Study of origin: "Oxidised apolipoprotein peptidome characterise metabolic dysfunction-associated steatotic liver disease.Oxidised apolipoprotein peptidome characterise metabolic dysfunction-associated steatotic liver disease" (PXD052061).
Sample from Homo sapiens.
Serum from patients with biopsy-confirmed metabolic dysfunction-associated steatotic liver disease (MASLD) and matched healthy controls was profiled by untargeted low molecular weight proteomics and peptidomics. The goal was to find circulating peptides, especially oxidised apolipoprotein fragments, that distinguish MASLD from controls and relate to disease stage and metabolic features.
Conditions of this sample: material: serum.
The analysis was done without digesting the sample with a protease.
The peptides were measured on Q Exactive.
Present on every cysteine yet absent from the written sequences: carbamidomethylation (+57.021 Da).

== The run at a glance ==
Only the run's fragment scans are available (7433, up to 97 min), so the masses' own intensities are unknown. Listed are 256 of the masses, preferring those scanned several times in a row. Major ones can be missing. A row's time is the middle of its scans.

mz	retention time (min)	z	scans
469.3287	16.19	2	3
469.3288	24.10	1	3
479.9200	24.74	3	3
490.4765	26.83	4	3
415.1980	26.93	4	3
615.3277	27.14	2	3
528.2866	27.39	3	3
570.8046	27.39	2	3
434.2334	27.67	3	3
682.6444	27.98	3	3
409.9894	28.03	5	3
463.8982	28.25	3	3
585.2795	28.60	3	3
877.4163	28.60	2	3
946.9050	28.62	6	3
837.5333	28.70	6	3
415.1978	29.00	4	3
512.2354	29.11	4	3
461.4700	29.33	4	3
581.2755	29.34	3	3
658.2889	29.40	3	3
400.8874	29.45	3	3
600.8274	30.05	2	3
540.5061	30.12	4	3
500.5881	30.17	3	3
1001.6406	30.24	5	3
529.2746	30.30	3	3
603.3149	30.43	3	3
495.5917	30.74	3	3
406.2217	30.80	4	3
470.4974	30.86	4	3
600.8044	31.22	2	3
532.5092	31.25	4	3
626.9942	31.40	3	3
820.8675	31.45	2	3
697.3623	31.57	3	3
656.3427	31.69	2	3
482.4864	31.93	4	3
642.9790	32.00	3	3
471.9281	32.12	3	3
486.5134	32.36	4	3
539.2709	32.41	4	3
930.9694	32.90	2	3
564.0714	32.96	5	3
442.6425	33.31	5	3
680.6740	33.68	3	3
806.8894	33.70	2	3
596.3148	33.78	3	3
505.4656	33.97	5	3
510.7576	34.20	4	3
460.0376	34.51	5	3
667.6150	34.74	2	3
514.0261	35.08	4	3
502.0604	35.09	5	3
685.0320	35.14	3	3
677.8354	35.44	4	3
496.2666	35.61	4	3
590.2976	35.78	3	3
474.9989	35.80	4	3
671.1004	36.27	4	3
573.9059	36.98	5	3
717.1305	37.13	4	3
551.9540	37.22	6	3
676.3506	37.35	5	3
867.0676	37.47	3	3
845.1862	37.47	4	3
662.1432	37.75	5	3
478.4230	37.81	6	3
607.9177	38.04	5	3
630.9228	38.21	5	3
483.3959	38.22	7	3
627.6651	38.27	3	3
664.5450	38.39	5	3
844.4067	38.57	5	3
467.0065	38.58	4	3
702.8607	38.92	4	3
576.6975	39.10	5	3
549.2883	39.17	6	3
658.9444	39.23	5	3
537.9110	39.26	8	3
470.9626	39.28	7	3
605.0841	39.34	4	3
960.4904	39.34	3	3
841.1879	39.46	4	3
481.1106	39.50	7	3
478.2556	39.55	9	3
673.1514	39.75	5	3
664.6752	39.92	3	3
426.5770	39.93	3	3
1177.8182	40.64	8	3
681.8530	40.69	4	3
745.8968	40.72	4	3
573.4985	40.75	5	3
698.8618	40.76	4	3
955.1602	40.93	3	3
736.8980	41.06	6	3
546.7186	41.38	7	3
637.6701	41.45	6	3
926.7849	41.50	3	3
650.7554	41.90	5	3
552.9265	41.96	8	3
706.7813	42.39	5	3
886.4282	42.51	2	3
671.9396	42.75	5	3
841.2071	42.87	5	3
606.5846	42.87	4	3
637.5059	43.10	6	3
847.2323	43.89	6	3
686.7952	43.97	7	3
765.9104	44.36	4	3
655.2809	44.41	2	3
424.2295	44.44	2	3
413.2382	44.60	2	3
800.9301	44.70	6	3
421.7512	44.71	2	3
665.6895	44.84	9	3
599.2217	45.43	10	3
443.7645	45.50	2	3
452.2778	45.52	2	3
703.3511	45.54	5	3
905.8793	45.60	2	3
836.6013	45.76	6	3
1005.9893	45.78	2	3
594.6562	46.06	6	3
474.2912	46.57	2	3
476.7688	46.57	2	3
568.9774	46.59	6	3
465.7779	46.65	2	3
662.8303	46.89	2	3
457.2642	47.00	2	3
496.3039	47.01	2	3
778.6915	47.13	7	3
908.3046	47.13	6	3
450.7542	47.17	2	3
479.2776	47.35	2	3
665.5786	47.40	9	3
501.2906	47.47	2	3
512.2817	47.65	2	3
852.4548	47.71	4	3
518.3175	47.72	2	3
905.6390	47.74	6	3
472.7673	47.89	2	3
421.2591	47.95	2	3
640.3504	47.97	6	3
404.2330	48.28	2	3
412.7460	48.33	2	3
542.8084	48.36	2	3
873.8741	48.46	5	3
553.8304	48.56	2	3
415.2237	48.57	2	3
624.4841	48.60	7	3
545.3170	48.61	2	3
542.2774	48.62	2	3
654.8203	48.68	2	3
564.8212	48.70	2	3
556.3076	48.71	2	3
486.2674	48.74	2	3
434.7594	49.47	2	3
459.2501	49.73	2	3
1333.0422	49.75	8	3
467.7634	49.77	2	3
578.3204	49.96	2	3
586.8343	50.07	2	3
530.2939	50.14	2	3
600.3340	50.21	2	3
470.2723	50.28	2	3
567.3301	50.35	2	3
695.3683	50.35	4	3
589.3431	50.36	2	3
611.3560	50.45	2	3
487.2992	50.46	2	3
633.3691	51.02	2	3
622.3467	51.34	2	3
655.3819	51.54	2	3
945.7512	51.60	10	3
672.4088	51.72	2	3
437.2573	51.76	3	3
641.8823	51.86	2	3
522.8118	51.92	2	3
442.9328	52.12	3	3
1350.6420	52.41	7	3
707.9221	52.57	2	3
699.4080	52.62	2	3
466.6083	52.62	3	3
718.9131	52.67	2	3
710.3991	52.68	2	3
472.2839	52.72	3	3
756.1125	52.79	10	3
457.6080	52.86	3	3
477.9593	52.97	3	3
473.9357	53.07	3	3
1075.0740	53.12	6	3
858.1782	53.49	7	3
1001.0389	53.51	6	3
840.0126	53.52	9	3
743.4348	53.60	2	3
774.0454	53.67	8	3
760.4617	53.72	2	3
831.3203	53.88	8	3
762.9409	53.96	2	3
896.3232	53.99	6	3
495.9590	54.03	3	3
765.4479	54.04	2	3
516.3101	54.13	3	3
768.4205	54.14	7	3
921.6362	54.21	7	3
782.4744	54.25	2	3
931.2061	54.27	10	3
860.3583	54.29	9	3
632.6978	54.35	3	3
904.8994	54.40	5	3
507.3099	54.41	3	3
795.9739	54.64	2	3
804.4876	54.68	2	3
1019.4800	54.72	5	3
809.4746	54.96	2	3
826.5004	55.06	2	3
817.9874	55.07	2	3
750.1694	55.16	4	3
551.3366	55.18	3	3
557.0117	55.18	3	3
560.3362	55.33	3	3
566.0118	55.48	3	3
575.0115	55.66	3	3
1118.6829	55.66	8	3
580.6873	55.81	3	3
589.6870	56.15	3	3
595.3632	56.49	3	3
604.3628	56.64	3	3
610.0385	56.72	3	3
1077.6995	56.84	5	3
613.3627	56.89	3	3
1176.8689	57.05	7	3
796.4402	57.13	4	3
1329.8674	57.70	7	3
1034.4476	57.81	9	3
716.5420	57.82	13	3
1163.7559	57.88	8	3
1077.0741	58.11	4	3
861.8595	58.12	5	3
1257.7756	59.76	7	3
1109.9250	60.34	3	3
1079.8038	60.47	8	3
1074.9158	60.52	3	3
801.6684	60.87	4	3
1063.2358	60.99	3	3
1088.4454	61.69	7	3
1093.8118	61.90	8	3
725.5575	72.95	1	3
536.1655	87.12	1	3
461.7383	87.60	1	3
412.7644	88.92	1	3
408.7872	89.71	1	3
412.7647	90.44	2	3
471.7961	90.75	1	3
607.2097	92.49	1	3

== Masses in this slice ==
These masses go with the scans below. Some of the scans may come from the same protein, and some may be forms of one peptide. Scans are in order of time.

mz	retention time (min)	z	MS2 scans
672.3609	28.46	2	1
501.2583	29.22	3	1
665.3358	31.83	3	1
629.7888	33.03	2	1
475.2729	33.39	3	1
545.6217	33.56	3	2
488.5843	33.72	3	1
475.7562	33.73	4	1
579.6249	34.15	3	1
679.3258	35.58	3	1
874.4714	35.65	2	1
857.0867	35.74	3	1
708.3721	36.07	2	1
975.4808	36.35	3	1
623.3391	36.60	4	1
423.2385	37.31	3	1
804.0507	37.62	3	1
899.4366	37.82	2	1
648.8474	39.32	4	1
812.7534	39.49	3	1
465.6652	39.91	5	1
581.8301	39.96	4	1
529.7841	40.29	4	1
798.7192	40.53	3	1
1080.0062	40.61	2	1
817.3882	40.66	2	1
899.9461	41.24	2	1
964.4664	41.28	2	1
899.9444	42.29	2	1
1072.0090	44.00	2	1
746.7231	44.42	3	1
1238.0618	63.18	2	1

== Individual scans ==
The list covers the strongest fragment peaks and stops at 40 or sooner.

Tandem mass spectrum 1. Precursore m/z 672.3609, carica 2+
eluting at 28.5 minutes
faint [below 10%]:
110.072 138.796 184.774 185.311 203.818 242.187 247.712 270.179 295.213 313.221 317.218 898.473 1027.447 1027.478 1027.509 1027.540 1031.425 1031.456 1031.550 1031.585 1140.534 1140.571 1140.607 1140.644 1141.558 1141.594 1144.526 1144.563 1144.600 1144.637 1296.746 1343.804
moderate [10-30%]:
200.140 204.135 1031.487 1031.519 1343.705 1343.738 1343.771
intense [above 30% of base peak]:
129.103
Sequences that fit:
1) AKIDQNVEELKG	highly likely, 90%
Peak assignments:
  200.140 b2+
  204.135 y2+
  295.213 b3-H2O+
  313.221 b3+
  317.218 y3+
  898.473 b8+
  1027.509 b9+
  1031.487 y9+
  1140.607 b10+
  1144.600 y10+

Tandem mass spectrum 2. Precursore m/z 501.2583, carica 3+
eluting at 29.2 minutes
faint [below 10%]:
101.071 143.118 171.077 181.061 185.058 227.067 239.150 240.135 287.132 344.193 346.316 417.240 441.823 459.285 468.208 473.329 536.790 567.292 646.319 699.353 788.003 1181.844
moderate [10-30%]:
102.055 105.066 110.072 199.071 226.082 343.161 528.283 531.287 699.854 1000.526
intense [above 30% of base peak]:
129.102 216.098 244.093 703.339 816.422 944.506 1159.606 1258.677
Sequences that fit:
1) NEVSQKIGDNLRE	almost certain, 99%
Peak assignments:
  101.071 imm(Q)
  102.055 imm(E)
  216.098 a2+
  226.082 b2-H2O+
  227.067 b2-NH3+
  244.093 b2+
  287.132 y2-NH3+
  343.161 b3+
  344.193 SQK internal
  417.240 y3+
  528.283 y9-NH3++
  531.287 y4+
  536.790 y9++
  646.319 y5+
  703.339 y6+
  816.422 y7+
  944.506 y8+
  1159.606 y10+
  1258.677 y11+

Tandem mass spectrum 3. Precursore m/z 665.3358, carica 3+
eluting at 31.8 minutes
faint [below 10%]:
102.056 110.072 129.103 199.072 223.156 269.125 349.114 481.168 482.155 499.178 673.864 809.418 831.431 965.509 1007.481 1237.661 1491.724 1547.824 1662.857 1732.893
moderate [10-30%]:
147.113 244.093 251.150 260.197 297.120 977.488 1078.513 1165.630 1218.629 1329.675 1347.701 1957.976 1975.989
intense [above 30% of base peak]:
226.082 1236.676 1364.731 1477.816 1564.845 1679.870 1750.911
Sequences that fit:
1) ENADSLQASLRPHADELK	almost certain, 99%
Peak assignments:
  102.056 a1+
  110.072 imm(H)
  129.103 y1-H2O+
  147.113 y1+
  226.082 b2-H2O+
  244.093 b2+
  260.197 y2+
  297.120 b3-H2O+
  499.178 b5-H2O+
  673.864 y12-H2O++
  809.418 y7+
  831.431 y15-H2O++
  965.509 y8+
  1165.630 y10+
  1236.676 y11+
  1347.701 y12-NH3+
  1364.731 y12+
  1477.816 y13+
  1547.824 y14-NH3+
  1564.845 y14+
  1662.857 y15-NH3+
  1679.870 y15+
  1732.893 y16-H2O+
  1750.911 y16+

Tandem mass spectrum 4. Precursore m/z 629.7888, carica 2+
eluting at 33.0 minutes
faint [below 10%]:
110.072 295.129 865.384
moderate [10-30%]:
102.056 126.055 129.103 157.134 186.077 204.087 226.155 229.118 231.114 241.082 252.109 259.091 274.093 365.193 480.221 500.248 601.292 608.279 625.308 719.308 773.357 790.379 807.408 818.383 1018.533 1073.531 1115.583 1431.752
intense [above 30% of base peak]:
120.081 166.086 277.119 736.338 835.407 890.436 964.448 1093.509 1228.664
Sequences that fit:
1) GGHLDQQVEEF	almost certain, 99%
Peak assignments:
  102.056 imm(E)
  110.072 imm(H)
  120.081 imm(F)
  166.086 y1+
  229.118 LD internal
  241.082 EE-H2O internal
  252.109 b3+
  259.091 EE internal
  277.119 y2-H2O+
  295.129 y2+
  365.193 b4+
  480.221 b5+
  608.279 b6+
  719.308 b7-NH3+
  736.338 b7+
  807.408 a8+
  818.383 b8-NH3+
  835.407 b8+
  964.448 b9+

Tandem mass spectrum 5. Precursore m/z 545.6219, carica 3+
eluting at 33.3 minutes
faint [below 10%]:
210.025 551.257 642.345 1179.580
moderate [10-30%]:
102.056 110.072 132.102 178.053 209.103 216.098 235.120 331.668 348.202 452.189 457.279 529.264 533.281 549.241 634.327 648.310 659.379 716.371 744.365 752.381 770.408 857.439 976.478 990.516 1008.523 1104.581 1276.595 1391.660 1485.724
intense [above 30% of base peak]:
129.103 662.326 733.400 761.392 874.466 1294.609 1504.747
Sequences that fit:
1) LPHANEVSQKIGDNL	almost certain, 99%
Peak assignments:
  102.056 imm(E)
  110.072 imm(H)
  132.102 y1+
  209.103 HA internal
  216.098 SQ internal
  235.120 PH internal
  331.668 b6++
  348.202 b3+
  452.189 HANE internal
  457.279 SQKI internal
  533.281 b5+
  549.241 PHANE internal
  634.327 a6+
  642.345 y6-NH3+
  648.310 PHANEV internal
  659.379 y6+
  662.326 b6+
  733.400 a7+
  744.365 b7-NH3+
  752.381 b14++
  761.392 b7+
  770.408 y7-NH3+
  857.439 y8-NH3+
  874.466 y8+
  976.478 b9+
  1104.581 b10+
  1485.724 b14-H2O+
  1504.747 y14-NH3+

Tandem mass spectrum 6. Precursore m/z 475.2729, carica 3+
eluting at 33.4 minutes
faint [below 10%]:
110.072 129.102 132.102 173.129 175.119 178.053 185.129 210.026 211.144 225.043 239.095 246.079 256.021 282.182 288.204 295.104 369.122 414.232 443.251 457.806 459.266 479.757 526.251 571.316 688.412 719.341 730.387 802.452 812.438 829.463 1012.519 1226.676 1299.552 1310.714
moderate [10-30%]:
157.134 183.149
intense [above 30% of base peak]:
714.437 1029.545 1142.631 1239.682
Sequences that fit:
1) LAPLAEDVRGNLR	almost certain, 99%
Peak assignments:
  157.134 a2+
  175.119 y1+
  183.149 PL-CO internal
  185.129 b2+
  211.144 PL internal
  282.182 b3+
  288.204 y2+
  459.266 y4+
  479.757 y8++
  526.251 PLAED internal
  714.437 y6+
  812.438 y7-NH3+
  829.463 y7+
  1012.519 y9-NH3+
  1029.545 y9+
  1142.631 y10+
  1239.682 y11+
  1310.714 y12+

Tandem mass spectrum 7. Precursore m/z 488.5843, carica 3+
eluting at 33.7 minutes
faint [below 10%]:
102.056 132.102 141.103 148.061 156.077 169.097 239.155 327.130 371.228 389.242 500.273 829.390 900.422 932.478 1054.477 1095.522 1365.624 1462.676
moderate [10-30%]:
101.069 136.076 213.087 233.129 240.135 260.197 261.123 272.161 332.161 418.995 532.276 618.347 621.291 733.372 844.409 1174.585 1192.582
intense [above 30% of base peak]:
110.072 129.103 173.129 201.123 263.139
Sequences that fit:
1) SLAPYAQDTQEKL	almost certain, 99%
Peak assignments:
  102.056 imm(E)
  132.102 y1+
  136.076 imm(Y)
  141.103 AP-CO internal
  169.097 AP internal
  173.129 a2+
  201.123 b2+
  233.129 PY-CO internal
  260.197 y2+
  261.123 PY internal
  272.161 b3+
  332.161 APY internal
  371.228 y3-H2O+
  389.242 y3+
  500.273 y4-NH3+
  532.276 b5+
  618.347 y5+
  733.372 y6+
  844.409 y7-NH3+
  932.478 y8+
  1095.522 y9+
  1174.585 y10-H2O+
  1192.582 y10+

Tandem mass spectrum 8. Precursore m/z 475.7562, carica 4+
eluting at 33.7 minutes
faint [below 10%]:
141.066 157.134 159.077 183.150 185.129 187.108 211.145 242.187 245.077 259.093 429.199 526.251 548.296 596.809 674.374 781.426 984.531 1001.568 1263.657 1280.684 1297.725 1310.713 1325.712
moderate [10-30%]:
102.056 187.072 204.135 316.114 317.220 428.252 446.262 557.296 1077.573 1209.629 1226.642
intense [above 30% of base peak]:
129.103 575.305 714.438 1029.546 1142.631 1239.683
Sequences that fit:
1) ADELKAKIDQNVEELKG	almost certain, 99%
Peak assignments:
  102.056 imm(E)
  159.077 a2+
  187.072 b2+
  187.108 y2-NH3+
  204.135 y2+
  316.114 b3+
  317.220 y3+
  428.252 y4-H2O+
  429.199 b4+
  446.262 y4+
  557.296 b5+
  575.305 y5+
  674.374 y6+
  984.531 b9+
  1226.642 b11+
  1325.712 b12+

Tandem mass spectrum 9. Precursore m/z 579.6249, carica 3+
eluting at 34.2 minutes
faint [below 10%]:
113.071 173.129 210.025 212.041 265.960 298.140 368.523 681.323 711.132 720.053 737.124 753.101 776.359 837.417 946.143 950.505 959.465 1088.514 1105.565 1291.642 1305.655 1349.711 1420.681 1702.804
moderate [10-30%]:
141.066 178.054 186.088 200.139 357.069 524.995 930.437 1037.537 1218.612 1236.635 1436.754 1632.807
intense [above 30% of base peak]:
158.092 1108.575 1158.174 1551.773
Sequences that fit:
1) NADSLQASLRPHADEL	almost certain, 99%
Peak assignments:
  158.092 a2+
  186.088 b2+
  681.323 y6+
  837.417 y7+
  950.505 y8+
  1037.537 y9+
  1108.575 y10+
  1218.612 y11-H2O+
  1236.635 y11+
  1349.711 y12+
  1436.754 y13+
  1551.773 y14+

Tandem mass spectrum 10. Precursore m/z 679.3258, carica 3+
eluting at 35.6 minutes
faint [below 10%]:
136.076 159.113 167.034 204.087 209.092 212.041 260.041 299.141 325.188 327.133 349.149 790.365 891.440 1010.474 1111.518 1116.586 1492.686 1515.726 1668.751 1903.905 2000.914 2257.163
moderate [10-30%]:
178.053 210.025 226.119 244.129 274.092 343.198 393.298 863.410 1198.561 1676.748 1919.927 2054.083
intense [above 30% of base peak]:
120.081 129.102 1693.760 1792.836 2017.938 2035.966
Sequences that fit:
1) DKVNSFFSTFKEKESQD	almost certain, 99%
Peak assignments:
  120.081 imm(F)
  226.119 b2-H2O+
  244.129 b2+
  325.188 b3-H2O+
  343.198 b3+
  349.149 NSF internal
  790.365 y13++
  863.410 y7+
  1010.474 y8+
  1111.518 y9+
  1198.561 y10+
  1492.686 y12+
  1676.748 y14-NH3+
  1693.760 y14+
  1792.836 y15+
  1903.905 y16-NH3+
  2035.966 p+

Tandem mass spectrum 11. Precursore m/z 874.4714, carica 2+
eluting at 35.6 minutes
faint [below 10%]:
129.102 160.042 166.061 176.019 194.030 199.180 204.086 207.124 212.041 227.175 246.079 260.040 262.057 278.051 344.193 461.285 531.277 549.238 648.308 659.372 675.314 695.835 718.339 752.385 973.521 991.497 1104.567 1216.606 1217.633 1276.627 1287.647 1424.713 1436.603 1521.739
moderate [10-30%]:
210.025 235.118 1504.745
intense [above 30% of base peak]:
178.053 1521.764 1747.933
Sequences that fit:
1) LLPHANEVSQKIGDNL	highly likely, 90%
Peak assignments:
  199.180 a2+
  207.124 PH-CO internal
  227.175 b2+
  235.118 PH internal
  344.193 SQK internal
  461.285 b4+
  531.277 y5+
  549.238 PHANE internal
  648.308 PHANEV internal
  659.372 y6+
  752.385 y14-H2O++
  973.521 y9+
  1216.606 y11+
  1287.647 y12+
  1424.713 y13+
  1504.745 y14-NH3+
  1521.764 y14+
  1747.933 p+

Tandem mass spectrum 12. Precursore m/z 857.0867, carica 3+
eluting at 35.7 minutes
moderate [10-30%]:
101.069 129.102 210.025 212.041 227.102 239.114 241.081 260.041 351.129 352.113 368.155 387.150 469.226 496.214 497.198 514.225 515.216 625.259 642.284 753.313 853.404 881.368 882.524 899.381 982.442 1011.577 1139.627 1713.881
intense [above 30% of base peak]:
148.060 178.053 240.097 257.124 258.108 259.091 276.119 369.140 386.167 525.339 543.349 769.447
Sequences that fit:
1) KTLSLPELEQQQEQQQEQQQE	highly likely, 90%
Peak assignments:
  148.060 y1+
  227.102 PE internal
  257.124 QQ internal
  258.108 y2-H2O+
  259.091 y2-NH3+
  276.119 y2+
  386.167 y3-H2O+
  387.150 y3-NH3+
  469.226 PELE internal
  514.225 y4-H2O+
  515.216 y4-NH3+
  525.339 b5-H2O+
  543.349 b5+
  769.447 b7+
  882.524 b8+
  899.381 y7-H2O+
  1011.577 b9+
  1139.627 b10+

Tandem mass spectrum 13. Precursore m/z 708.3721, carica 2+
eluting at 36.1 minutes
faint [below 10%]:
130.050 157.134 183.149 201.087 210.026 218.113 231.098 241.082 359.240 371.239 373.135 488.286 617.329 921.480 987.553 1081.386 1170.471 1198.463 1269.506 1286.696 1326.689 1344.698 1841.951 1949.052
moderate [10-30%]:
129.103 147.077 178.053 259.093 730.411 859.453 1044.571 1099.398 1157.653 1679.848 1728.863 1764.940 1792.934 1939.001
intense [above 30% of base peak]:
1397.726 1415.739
Sequences that fit:
1) EEIGKELEELRA	almost certain, 99%
Peak assignments:
  231.098 a2+
  241.082 b2-H2O+
  259.093 b2+
  359.240 y3+
  488.286 y4+
  617.329 y5+
  730.411 y6+
  859.453 y7+
  987.553 y8+
  1044.571 y9+
  1157.653 y10+
  1286.696 y11+
  1326.689 b11+
  1415.739 p+

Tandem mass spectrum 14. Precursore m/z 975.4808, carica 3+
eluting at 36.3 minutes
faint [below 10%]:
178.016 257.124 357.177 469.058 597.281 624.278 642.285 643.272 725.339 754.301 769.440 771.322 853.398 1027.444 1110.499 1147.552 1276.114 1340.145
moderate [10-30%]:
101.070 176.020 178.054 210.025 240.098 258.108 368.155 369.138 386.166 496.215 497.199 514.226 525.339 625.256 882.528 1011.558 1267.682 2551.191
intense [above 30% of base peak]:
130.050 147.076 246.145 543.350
Compared with scan 12, this peptide measures about 355.18 Da heavier. Recurring here: scan 12's b5+, b7+, b8+ and b9+.
Sequences that fit:
1) KTLSLPELEQQQEQQQEQQQEQVQ	highly likely, 90%
Peak assignments:
  101.070 imm(Q)
  130.050 y1-NH3+
  147.076 y1+
  240.098 EQ-H2O internal
  246.145 y2+
  257.124 QQ internal
  258.108 EQ internal
  357.177 y3-NH3+
  368.155 EQQ-H2O internal
  386.166 EQQ internal
  514.226 EQQQ internal
  525.339 b5-H2O+
  543.350 b5+
  769.440 b7+
  882.528 b8+
  1011.558 b9+
  1147.552 b19++
  1267.682 b11+
  1276.114 b21++
  1340.145 b22++
  2551.191 b21+

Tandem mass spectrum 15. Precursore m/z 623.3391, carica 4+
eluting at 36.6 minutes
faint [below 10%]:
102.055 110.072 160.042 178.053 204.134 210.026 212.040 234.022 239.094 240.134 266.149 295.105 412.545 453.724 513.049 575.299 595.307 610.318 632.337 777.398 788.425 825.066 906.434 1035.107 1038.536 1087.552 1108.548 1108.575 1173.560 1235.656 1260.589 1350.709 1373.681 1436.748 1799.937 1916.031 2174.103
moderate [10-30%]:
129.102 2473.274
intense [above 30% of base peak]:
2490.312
Relative to scan 8, this peptide measures about 590.33 Da heavier. Shared peaks include that scan's y2+ and y5+. Shifted by that mass: scan 8's b2+ to 777.398 (b7+ here), b3+ to 906.434 (b8+ here), b12+ to 1916.031 (b17+ here).
Sequences that fit:
1) SLRPHADELKAKIDQNVEELKG	highly likely, 90%
Peak assignments:
  102.055 imm(E)
  110.072 imm(H)
  204.134 y2+
  453.724 b8++
  575.299 y5+
  610.318 y16+++
  777.398 b7+
  788.425 y7+
  906.434 b8+
  1087.552 b19++
  1799.937 b16-NH3+
  1916.031 b17+
  2174.103 b19+
  2490.312 p+

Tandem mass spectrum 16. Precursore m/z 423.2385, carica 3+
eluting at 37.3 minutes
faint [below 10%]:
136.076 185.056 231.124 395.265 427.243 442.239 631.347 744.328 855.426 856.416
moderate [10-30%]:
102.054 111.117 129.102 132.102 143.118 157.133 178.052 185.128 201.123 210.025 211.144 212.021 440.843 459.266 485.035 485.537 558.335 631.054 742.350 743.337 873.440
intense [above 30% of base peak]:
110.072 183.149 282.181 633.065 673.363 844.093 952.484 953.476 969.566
Relative to scan 6, this peptide measures about 156.10 Da lighter. The peaks in common include scan 6's b2+ and b3+. Moved by the same mass: that scan's y2+ to 132.102 (y1+ here), y6+ to 558.335 (y5+ here), y7+ to 673.363 (y6+ here), y9+ to 873.440 (y8+ here).
Sequences that fit:
1) LAPLAEDVRGNL	almost certain, 99%
Peak assignments:
  102.054 imm(E)
  132.102 y1+
  157.133 a2+
  185.128 b2+
  282.181 b3+
  395.265 b4+
  427.243 VRGN internal
  442.239 y4-NH3+
  459.266 y4+
  558.335 y5+
  673.363 y6+
  855.426 y8-H2O+
  856.416 y8-NH3+
  873.440 y8+

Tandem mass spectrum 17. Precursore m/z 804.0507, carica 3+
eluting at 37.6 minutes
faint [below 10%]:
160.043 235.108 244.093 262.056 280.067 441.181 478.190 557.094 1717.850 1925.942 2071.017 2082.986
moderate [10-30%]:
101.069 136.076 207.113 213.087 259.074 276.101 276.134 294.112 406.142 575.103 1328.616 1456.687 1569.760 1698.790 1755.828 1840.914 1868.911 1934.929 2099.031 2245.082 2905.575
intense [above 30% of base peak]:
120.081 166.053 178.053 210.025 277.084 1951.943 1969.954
Sequences that fit:
1) YAQDTQEKLNHQLEGLTFQM[+15.9949]	almost certain, 99%
Peak assignments:
  101.069 imm(Q)
  120.081 imm(F)
  136.076 imm(Y)
  166.053 y1+
  207.113 a2+
  235.108 b2+
  244.093 QD internal
  276.101 y2-H2O+
  276.134 FQ internal
  277.084 y2-NH3+
  294.112 y2+
  441.181 y3+
  478.190 b4+
  1328.616 b11+
  1456.687 b12+
  1569.760 b13+
  1698.790 b14+
  1755.828 b15+
  1840.914 a16+
  1868.911 b16+
  1951.943 b17-H2O+
  1969.954 b17+
  2099.031 b18-H2O+
  2245.082 b19+

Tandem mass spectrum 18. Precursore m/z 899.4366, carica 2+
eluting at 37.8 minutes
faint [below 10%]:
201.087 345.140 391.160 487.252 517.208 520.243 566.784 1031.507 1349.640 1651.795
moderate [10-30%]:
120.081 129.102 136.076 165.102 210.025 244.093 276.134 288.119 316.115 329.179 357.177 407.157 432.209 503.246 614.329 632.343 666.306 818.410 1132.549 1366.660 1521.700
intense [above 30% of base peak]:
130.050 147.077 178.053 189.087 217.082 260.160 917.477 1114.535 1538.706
Sequences that fit:
1) FQDKLGEVNTYAGDLQ	almost certain, 99%
Peak assignments:
  120.081 imm(F)
  130.050 y1-NH3+
  136.076 imm(Y)
  147.077 y1+
  244.093 QD internal
  260.160 y2+
  276.134 b2+
  357.177 y3-H2O+
  391.160 b3+
  407.157 YAGD internal
  432.209 y4+
  503.246 y5+
  566.784 b10++
  614.329 b5-H2O+
  632.343 b5+
  666.306 y6+
  818.410 b7+
  917.477 b8+
  1031.507 b9+
  1132.549 b10+
  1349.640 b12-NH3+
  1366.660 b12+
  1521.700 b14-NH3+
  1538.706 b14+
  1651.795 b15+

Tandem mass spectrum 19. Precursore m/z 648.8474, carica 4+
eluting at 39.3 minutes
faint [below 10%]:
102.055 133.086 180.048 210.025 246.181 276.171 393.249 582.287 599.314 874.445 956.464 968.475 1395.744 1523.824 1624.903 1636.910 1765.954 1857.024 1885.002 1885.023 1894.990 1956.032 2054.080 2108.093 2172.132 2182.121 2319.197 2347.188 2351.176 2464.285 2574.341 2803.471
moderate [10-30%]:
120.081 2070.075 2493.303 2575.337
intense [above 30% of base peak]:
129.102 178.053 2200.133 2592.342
Sequences that fit:
1) KIDQNVEELKGRLTPYADEFKV	almost certain, 99%
Peak assignments:
  102.055 imm(E)
  120.081 imm(F)
  246.181 y2+
  393.249 y3+
  582.287 b5-NH3+
  599.314 b5+
  956.464 b8+
  968.475 y8+
  1395.744 y12+
  1523.824 b13+
  1624.903 b14+
  1636.910 y14+
  1765.954 y15+
  1857.024 a16+
  1885.023 b16+
  1894.990 y16+
  1956.032 b17+
  2054.080 b18-NH3+
  2108.093 y18+
  2172.132 a19+
  2182.121 b19-H2O+
  2200.133 b19+
  2319.197 a20+
  2347.188 b20+
  2351.176 y20+
  2464.285 y21+

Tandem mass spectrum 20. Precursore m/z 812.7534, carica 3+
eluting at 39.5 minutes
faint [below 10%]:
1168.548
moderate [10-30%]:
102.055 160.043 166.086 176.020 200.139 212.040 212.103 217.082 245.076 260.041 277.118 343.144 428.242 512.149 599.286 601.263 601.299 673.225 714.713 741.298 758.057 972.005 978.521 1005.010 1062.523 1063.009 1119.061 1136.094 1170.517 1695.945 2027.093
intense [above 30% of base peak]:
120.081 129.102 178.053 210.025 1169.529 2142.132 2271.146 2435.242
Sequences that fit:
1) AKIDQNVEELKGRLTPYADEF	highly likely, 90%
Peak assignments:
  102.055 imm(E)
  120.081 imm(F)
  166.086 y1+
  200.139 b2+
  277.118 y2-H2O+
  428.242 b4+
  741.298 y6+
  978.521 b17++
  1005.010 y17++
  1062.523 y18++
  1119.061 y19++
  1136.094 b20++
  1168.548 y10+
  1695.945 b15+
  2027.093 b18+
  2142.132 b19+
  2271.146 b20+

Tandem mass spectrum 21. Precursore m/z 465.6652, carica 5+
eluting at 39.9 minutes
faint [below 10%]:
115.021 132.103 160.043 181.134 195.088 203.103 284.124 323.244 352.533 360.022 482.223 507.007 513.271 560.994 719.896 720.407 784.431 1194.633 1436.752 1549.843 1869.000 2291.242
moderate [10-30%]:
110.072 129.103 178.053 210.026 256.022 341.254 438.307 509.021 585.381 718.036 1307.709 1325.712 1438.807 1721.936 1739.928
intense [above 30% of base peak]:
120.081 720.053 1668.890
Sequences that fit:
1) KLVPFATELHERLAKDSEKL	highly likely, 90%
Peak assignments:
  110.072 imm(H)
  120.081 imm(F)
  132.103 y1+
  323.244 b3-H2O+
  341.254 b3+
  438.307 b4+
  585.381 b5+
  719.896 y12++
  784.431 y13++
  1307.709 y11-H2O+
  1325.712 y11+
  1438.807 y12+
  1549.843 y13-H2O+
  1668.890 y14+
  1721.936 y15-H2O+
  1739.928 y15+
  1869.000 y16-H2O+

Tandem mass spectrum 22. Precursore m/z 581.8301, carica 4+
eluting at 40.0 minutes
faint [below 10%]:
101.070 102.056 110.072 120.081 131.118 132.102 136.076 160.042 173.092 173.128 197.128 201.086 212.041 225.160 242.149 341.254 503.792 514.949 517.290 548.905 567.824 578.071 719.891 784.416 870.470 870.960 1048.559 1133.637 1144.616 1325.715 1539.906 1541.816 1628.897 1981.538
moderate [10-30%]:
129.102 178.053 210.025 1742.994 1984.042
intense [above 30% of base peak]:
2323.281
The same neutral mass as scan 21, at another charge and at about the same time. Recurring here: scan 21's b3+, y1+, y11+, y12++ and y13++.
Sequences that fit:
1) KLVPFATELHERLAKDSEKL	highly likely, 90%
Peak assignments:
  102.056 imm(E)
  110.072 imm(H)
  120.081 imm(F)
  132.102 y1+
  225.160 b2-NH3+
  341.254 b3+
  719.891 y12++
  784.416 y13++
  870.470 y15++
  1325.715 y11+
  1984.042 y17+

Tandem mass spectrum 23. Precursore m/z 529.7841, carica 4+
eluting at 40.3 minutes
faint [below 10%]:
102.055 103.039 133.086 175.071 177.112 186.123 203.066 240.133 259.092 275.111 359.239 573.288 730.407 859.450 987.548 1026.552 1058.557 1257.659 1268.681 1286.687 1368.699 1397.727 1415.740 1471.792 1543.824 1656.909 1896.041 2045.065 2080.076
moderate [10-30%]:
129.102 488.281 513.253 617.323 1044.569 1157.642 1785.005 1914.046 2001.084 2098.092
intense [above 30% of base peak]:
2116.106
Relative to scan 13, this peptide measures about 700.38 Da heavier. Recurring here: scan 13's y4+, y5+, y6+, y7+, y8+, y9+, y10+ and y11+.
Sequences that fit:
1) DSEKLKEEIGKELEELRA	almost certain, 99%
Peak assignments:
  102.055 imm(E)
  175.071 a2+
  186.123 GK internal
  203.066 b2+
  259.092 EE internal
  359.239 y3+
  488.281 y4+
  573.288 b5+
  617.323 y5+
  730.407 y6+
  859.450 y7+
  987.548 y8+
  1026.552 y9-H2O+
  1044.569 y9+
  1058.557 p++
  1157.642 y10+
  1257.659 b11+
  1268.681 y11-H2O+
  1286.687 y11+
  1368.699 b12-H2O+
  1397.727 y12-H2O+
  1415.740 y12+
  1543.824 y13+
  1656.909 y14+
  1785.005 y15+
  1896.041 y16-H2O+
  1914.046 y16+
  2001.084 y17+
  2116.106 p+

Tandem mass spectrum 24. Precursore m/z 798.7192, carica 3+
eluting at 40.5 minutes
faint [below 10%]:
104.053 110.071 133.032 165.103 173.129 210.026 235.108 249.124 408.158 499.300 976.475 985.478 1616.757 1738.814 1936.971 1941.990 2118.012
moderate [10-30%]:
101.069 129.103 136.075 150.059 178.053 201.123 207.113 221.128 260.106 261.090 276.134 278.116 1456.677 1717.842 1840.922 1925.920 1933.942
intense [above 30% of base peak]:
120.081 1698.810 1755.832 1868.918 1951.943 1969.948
Compared with scan 17, this peptide measures about 15.99 Da lighter. Shared peaks include that scan's b2+, b12+, b14+, b15+, b16+ and b17+. Moved by the same mass: scan 17's y1+ to 150.059, y2+ to 278.116.
Sequences that fit:
1) YAQDTQEKLNHQLEGLTFQM	highly likely, 90%
Peak assignments:
  104.053 imm(M)
  110.071 imm(H)
  120.081 imm(F)
  136.075 imm(Y)
  150.059 y1+
  207.113 a2+
  221.128 TF-CO internal
  235.108 b2+
  249.124 TF internal
  260.106 y2-H2O+
  261.090 y2-NH3+
  276.134 FQ internal
  278.116 y2+
  408.158 y3-NH3+
  976.475 b17-H2O++
  985.478 b17++
  1456.677 b12+
  1698.810 b14+
  1738.814 b15-NH3+
  1755.832 b15+
  1840.922 a16+
  1868.918 b16+
  1951.943 b17-H2O+
  1969.948 b17+

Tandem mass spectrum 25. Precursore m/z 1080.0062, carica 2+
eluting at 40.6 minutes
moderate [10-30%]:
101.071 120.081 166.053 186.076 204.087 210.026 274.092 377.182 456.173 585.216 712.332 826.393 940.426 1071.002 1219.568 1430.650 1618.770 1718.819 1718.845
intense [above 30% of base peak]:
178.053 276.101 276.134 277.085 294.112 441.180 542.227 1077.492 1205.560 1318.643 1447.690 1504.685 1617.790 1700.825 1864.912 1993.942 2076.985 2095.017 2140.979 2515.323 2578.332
Relative to scan 17, this peptide measures about 251.13 Da lighter. Recurring here: that scan's y1+, y2+ and y3+. Moved by the same mass: that scan's b11+ to 1077.492 (b9+ here), b12+ to 1205.560 (b10+ here), b13+ to 1318.643 (b11+ here), b15+ to 1504.685 (b13+ here), b16+ to 1617.790 (b14+ here).
Sequences that fit:
1) [-17.0265]-QDTQEKLNHQLEGLTFQM[+15.9949]	almost certain, 99%
Peak assignments:
  101.071 imm(Q)
  120.081 imm(F)
  166.053 y1+
  276.101 y2-H2O+
  276.134 FQ internal
  277.085 y2-NH3+
  294.112 y2+
  377.182 y3-CH4SO+
  441.180 y3+
  456.173 b4+
  542.227 y4+
  585.216 b5+
  712.332 y6+
  826.393 b7+
  940.426 b8+
  1071.002 p-H2O++
  1077.492 b9+
  1205.560 b10+
  1219.568 y10+
  1318.643 b11+
  1430.650 b12-NH3+
  1447.690 b12+
  1504.685 b13+
  1617.790 b14+
  1700.825 b15-H2O+
  1718.845 b15+
  1993.942 b17+

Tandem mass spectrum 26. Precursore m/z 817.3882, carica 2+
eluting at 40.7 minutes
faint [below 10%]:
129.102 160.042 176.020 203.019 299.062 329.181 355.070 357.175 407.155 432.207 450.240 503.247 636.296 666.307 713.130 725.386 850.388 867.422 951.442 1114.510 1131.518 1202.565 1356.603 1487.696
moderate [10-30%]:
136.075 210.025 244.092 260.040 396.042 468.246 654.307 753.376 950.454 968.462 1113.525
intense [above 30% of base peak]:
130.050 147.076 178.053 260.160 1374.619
Compared with scan 18, this peptide measures about 164.10 Da lighter. The peaks in common include scan 18's y1+, y2+, y4+, y5+ and y6+. Shifted by that mass: scan 18's b5+ to 468.246 (b4+ here), b7+ to 654.307 (b6+ here), b8+ to 753.376 (b7+ here), b9+ to 867.422 (b8+ here), b10+ to 968.462 (b9+ here).
Sequences that fit:
1) [-17.0265]-QDKLGEVNTYAGDLQ	almost certain, 99%
Peak assignments:
  130.050 y1-NH3+
  136.075 imm(Y)
  147.076 y1+
  244.092 AGD internal
  260.160 y2+
  357.175 y3-H2O+
  407.155 YAGD internal
  432.207 y4+
  468.246 b4+
  503.247 y5+
  636.296 b6-H2O+
  654.307 b6+
  666.307 y6+
  753.376 b7+
  850.388 b8-NH3+
  867.422 b8+
  950.454 b9-H2O+
  951.442 b9-NH3+
  968.462 b9+
  1113.525 b10-H2O+
  1114.510 b10-NH3+
  1131.518 b10+
  1202.565 b11+
  1356.603 b13-H2O+
  1374.619 b13+
  1487.696 b14+

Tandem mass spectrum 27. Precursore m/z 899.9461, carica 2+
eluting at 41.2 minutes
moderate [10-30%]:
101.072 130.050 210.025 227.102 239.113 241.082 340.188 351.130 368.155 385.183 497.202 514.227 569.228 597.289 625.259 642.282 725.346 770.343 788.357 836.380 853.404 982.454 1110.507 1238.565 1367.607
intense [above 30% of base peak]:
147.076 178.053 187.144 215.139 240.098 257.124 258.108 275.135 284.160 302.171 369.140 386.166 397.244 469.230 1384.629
Sequences that fit:
1) TLSLPELEQQQEQQQ	highly likely, 90%
Peak assignments:
  101.072 imm(Q)
  130.050 y1-NH3+
  147.076 y1+
  187.144 a2+
  215.139 b2+
  227.102 PE internal
  257.124 y2-H2O+
  258.108 y2-NH3+
  275.135 y2+
  284.160 b3-H2O+
  302.171 b3+
  340.188 LPE internal
  385.183 y3-H2O+
  386.166 y3-NH3+
  397.244 b4-H2O+
  469.230 PELE internal
  514.227 y4-H2O+
  597.289 PELEQ internal
  642.282 y5-H2O+
  725.346 PELEQQ internal
  770.343 y6-H2O+
  788.357 y6+
  1367.607 y11-NH3+
  1384.629 y11+

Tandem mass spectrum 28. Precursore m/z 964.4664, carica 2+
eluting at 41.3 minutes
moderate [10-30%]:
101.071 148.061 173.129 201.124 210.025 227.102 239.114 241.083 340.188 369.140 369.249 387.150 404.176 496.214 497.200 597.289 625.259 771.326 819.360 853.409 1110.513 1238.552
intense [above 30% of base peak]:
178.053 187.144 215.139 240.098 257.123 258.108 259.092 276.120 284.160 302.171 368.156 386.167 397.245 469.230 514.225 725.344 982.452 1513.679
Compared with scan 27, the neutral mass is about 129.04 Da heavier. Recurring here: that scan's b2+ and b3+. Shifted by that mass: that scan's y1+ to 276.120 (y2+ here), y2+ to 404.176 (y3+ here), y11+ to 1513.679 (y12+ here).
Sequences that fit:
1) TLSLPELEQQQEQQQE	highly likely, 90%
Peak assignments:
  101.071 imm(Q)
  148.061 y1+
  173.129 LS-CO internal
  187.144 a2+
  201.124 LS internal
  215.139 b2+
  227.102 PE internal
  257.123 QQ internal
  258.108 y2-H2O+
  259.092 y2-NH3+
  276.120 y2+
  284.160 b3-H2O+
  302.171 b3+
  340.188 LPE internal
  386.167 y3-H2O+
  387.150 y3-NH3+
  397.245 b4-H2O+
  404.176 y3+
  469.230 PELE internal
  514.225 y4-H2O+
  597.289 PELEQ internal
  725.344 PELEQQ internal
  771.326 y6-H2O+
  1513.679 y12+

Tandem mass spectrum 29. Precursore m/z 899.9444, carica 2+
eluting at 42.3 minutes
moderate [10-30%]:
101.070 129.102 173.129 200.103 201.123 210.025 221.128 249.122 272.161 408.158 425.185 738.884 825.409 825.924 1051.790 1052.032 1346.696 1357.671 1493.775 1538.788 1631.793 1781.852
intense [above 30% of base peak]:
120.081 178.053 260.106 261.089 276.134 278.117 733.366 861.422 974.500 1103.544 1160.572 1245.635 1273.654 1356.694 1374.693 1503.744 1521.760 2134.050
Compared with scan 24, this peptide measures about 595.26 Da lighter. Shared peaks include that scan's y2+. Moved by the same mass: that scan's b12+ to 861.422 (b7+ here), b14+ to 1103.544 (b9+ here), b15+ to 1160.572 (b10+ here), b16+ to 1273.654 (b11+ here), b17+ to 1374.693 (b12+ here).
Sequences that fit:
1) [-17.0265]-QEKLNHQLEGLTFQM	almost certain, 99%
Peak assignments:
  101.070 imm(Q)
  120.081 imm(F)
  221.128 TF-CO internal
  249.122 TF internal
  260.106 y2-H2O+
  261.089 y2-NH3+
  272.161 GLT internal
  276.134 FQ internal
  278.117 y2+
  408.158 y3-NH3+
  425.185 y3+
  733.366 b6+
  825.409 b14++
  861.422 b7+
  974.500 b8+
  1103.544 b9+
  1160.572 b10+
  1273.654 b11+
  1356.694 b12-H2O+
  1357.671 b12-NH3+
  1374.693 b12+
  1493.775 a13+
  1503.744 b13-H2O+
  1521.760 b13+
  1631.793 b14-H2O+

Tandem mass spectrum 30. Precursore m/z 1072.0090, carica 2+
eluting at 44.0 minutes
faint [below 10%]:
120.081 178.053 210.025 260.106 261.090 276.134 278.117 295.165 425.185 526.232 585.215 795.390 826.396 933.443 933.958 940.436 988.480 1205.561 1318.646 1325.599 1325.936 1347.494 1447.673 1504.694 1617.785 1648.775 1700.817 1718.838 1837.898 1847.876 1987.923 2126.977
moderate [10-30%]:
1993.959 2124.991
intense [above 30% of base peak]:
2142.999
Compared with scan 25, this peptide measures about 15.99 Da lighter. Shared peaks include scan 25's b8+, b10+, b11+, b12+, b13+, b14+, b15+ and b17+. Shifted by that mass: that scan's y2+ to 278.117, y3+ to 425.185, y4+ to 526.232.
Sequences that fit:
1) [-17.0265]-QDTQEKLNHQLEGLTFQM	almost certain, 99%
Peak assignments:
  120.081 imm(F)
  260.106 y2-H2O+
  261.090 y2-NH3+
  278.117 y2+
  425.185 y3+
  526.232 y4+
  585.215 b5+
  826.396 b7+
  940.436 b8+
  988.480 b17-H2O++
  1205.561 b10+
  1318.646 b11+
  1447.673 b12+
  1504.694 b13+
  1617.785 b14+
  1700.817 b15-H2O+
  1718.838 b15+
  1847.876 b16-H2O+
  1993.959 b17+
  2142.999 p+

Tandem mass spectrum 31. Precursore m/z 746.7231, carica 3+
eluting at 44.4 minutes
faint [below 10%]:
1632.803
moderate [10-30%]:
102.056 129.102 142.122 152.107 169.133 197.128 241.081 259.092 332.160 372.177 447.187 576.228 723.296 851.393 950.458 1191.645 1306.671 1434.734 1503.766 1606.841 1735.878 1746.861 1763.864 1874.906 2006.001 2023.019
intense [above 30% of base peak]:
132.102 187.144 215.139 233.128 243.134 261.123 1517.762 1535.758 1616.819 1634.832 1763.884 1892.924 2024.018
Sequences that fit:
1) LTPYADEFKVKIDQTVEEL	about even, 60%
Peak assignments:
  102.056 imm(E)
  132.102 y1+
  187.144 a2+
  197.128 b2-H2O+
  215.139 b2+
  233.128 PY-CO internal
  241.081 EE-H2O internal
  243.134 y2-H2O+
  259.092 EE internal
  261.123 PY internal
  332.160 PYA internal
  372.177 y3-H2O+
  447.187 PYAD internal
  576.228 PYADE internal
  723.296 PYADEF internal
  1503.766 b13-NH3+
  1746.861 y15-NH3+
  1763.884 y15+
  2006.001 y17-H2O+
  2024.018 y17+

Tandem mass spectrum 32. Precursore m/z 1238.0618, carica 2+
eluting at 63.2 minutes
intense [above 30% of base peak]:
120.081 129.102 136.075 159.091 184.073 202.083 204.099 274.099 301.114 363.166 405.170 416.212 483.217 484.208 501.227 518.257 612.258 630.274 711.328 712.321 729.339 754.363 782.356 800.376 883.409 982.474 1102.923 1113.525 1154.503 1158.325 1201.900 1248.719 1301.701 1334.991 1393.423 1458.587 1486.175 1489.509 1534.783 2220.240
Sequences that fit:
1) EVSADQVATVMWDYFSQLSNNA	highly likely, 90%
Peak assignments:
  120.081 imm(F)
  136.075 imm(Y)
  159.091 imm(W)
  184.073 SN-H2O internal
  202.083 SN internal
  204.099 y2+
  301.114 y3-NH3+
  363.166 FSQ internal
  405.170 y4+
  416.212 SQLS internal
  484.208 b5-H2O+
  501.227 y5-NH3+
  518.257 y5+
  612.258 b6-H2O+
  630.274 b6+
  711.328 b7-H2O+
  712.321 b7-NH3+
  729.339 b7+
  782.356 b8-H2O+
  800.376 b8+
  883.409 b9-H2O+
  982.474 b10-H2O+
  1113.525 b11-H2O+
  1458.587 y12-NH3+

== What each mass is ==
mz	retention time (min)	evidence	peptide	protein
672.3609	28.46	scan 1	AKIDQNVEELKG	APOA4
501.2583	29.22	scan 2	NEVSQKIGDNLRE	APOA4
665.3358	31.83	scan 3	ENADSLQASLRPHADELK	APOA4
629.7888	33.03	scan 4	GGHLDQQVEEF	APOA4
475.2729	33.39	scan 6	LAPLAEDVRGNLR	APOA4
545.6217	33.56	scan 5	LPHANEVSQKIGDNL	APOA4
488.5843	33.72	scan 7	SLAPYAQDTQEKL	APOA4
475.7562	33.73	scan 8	ADELKAKIDQNVEELKG	APOA4
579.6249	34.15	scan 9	NADSLQASLRPHADEL	APOA4
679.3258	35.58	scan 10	DKVNSFFSTFKEKESQD	APOA4
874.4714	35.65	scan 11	LLPHANEVSQKIGDNL	APOA4
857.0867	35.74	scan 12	KTLSLPELEQQQEQQQEQQQE	APOA4
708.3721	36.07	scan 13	EEIGKELEELRA	APOA4
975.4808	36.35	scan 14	KTLSLPELEQQQEQQQEQQQEQVQ	APOA4
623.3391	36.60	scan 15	SLRPHADELKAKIDQNVEELKG	APOA4
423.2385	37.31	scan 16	LAPLAEDVRGNL	APOA4
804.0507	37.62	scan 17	YAQDTQEKLNHQLEGLTFQM[+15.9949]	APOA4
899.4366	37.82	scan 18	FQDKLGEVNTYAGDLQ	APOA4
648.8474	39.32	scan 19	KIDQNVEELKGRLTPYADEFKV	APOA4
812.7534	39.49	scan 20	AKIDQNVEELKGRLTPYADEF	APOA4
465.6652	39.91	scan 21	KLVPFATELHERLAKDSEKL	APOA4
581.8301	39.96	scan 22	KLVPFATELHERLAKDSEKL	APOA4
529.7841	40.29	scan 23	DSEKLKEEIGKELEELRA	APOA4
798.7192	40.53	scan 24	YAQDTQEKLNHQLEGLTFQM	APOA4
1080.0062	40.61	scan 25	[-17.0265]-QDTQEKLNHQLEGLTFQM[+15.9949]	APOA4
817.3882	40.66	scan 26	[-17.0265]-QDKLGEVNTYAGDLQ	APOA4
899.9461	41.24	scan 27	TLSLPELEQQQEQQQ	APOA4
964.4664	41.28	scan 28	TLSLPELEQQQEQQQE	APOA4
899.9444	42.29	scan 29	[-17.0265]-QEKLNHQLEGLTFQM	APOA4
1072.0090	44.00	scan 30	[-17.0265]-QDTQEKLNHQLEGLTFQM	APOA4
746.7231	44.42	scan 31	LTPYADEFKVKIDQTVEEL (uncertain)	APOA4, if the peptide is right
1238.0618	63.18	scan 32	EVSADQVATVMWDYFSQLSNNA	APOA4

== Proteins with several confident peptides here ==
- Scans 1, 2, 3, 4, 5, 6, 7, 8, 9, 10, 11, 12, 13, 14, 15, 16, 17, 18, 19, 20, 21, 22, 23, 24, 25, 26, 27, 28, 29, 30 and 32: 28 peptides of Apolipoprotein A-IV (APOA4, P06727). These scans cover residues 21-42, 62-77, 79-111, 113-130, 170-210, 222-245, 267-279, 293-303 and 349-389 of its 396 residues. Scan 31 may belong here too.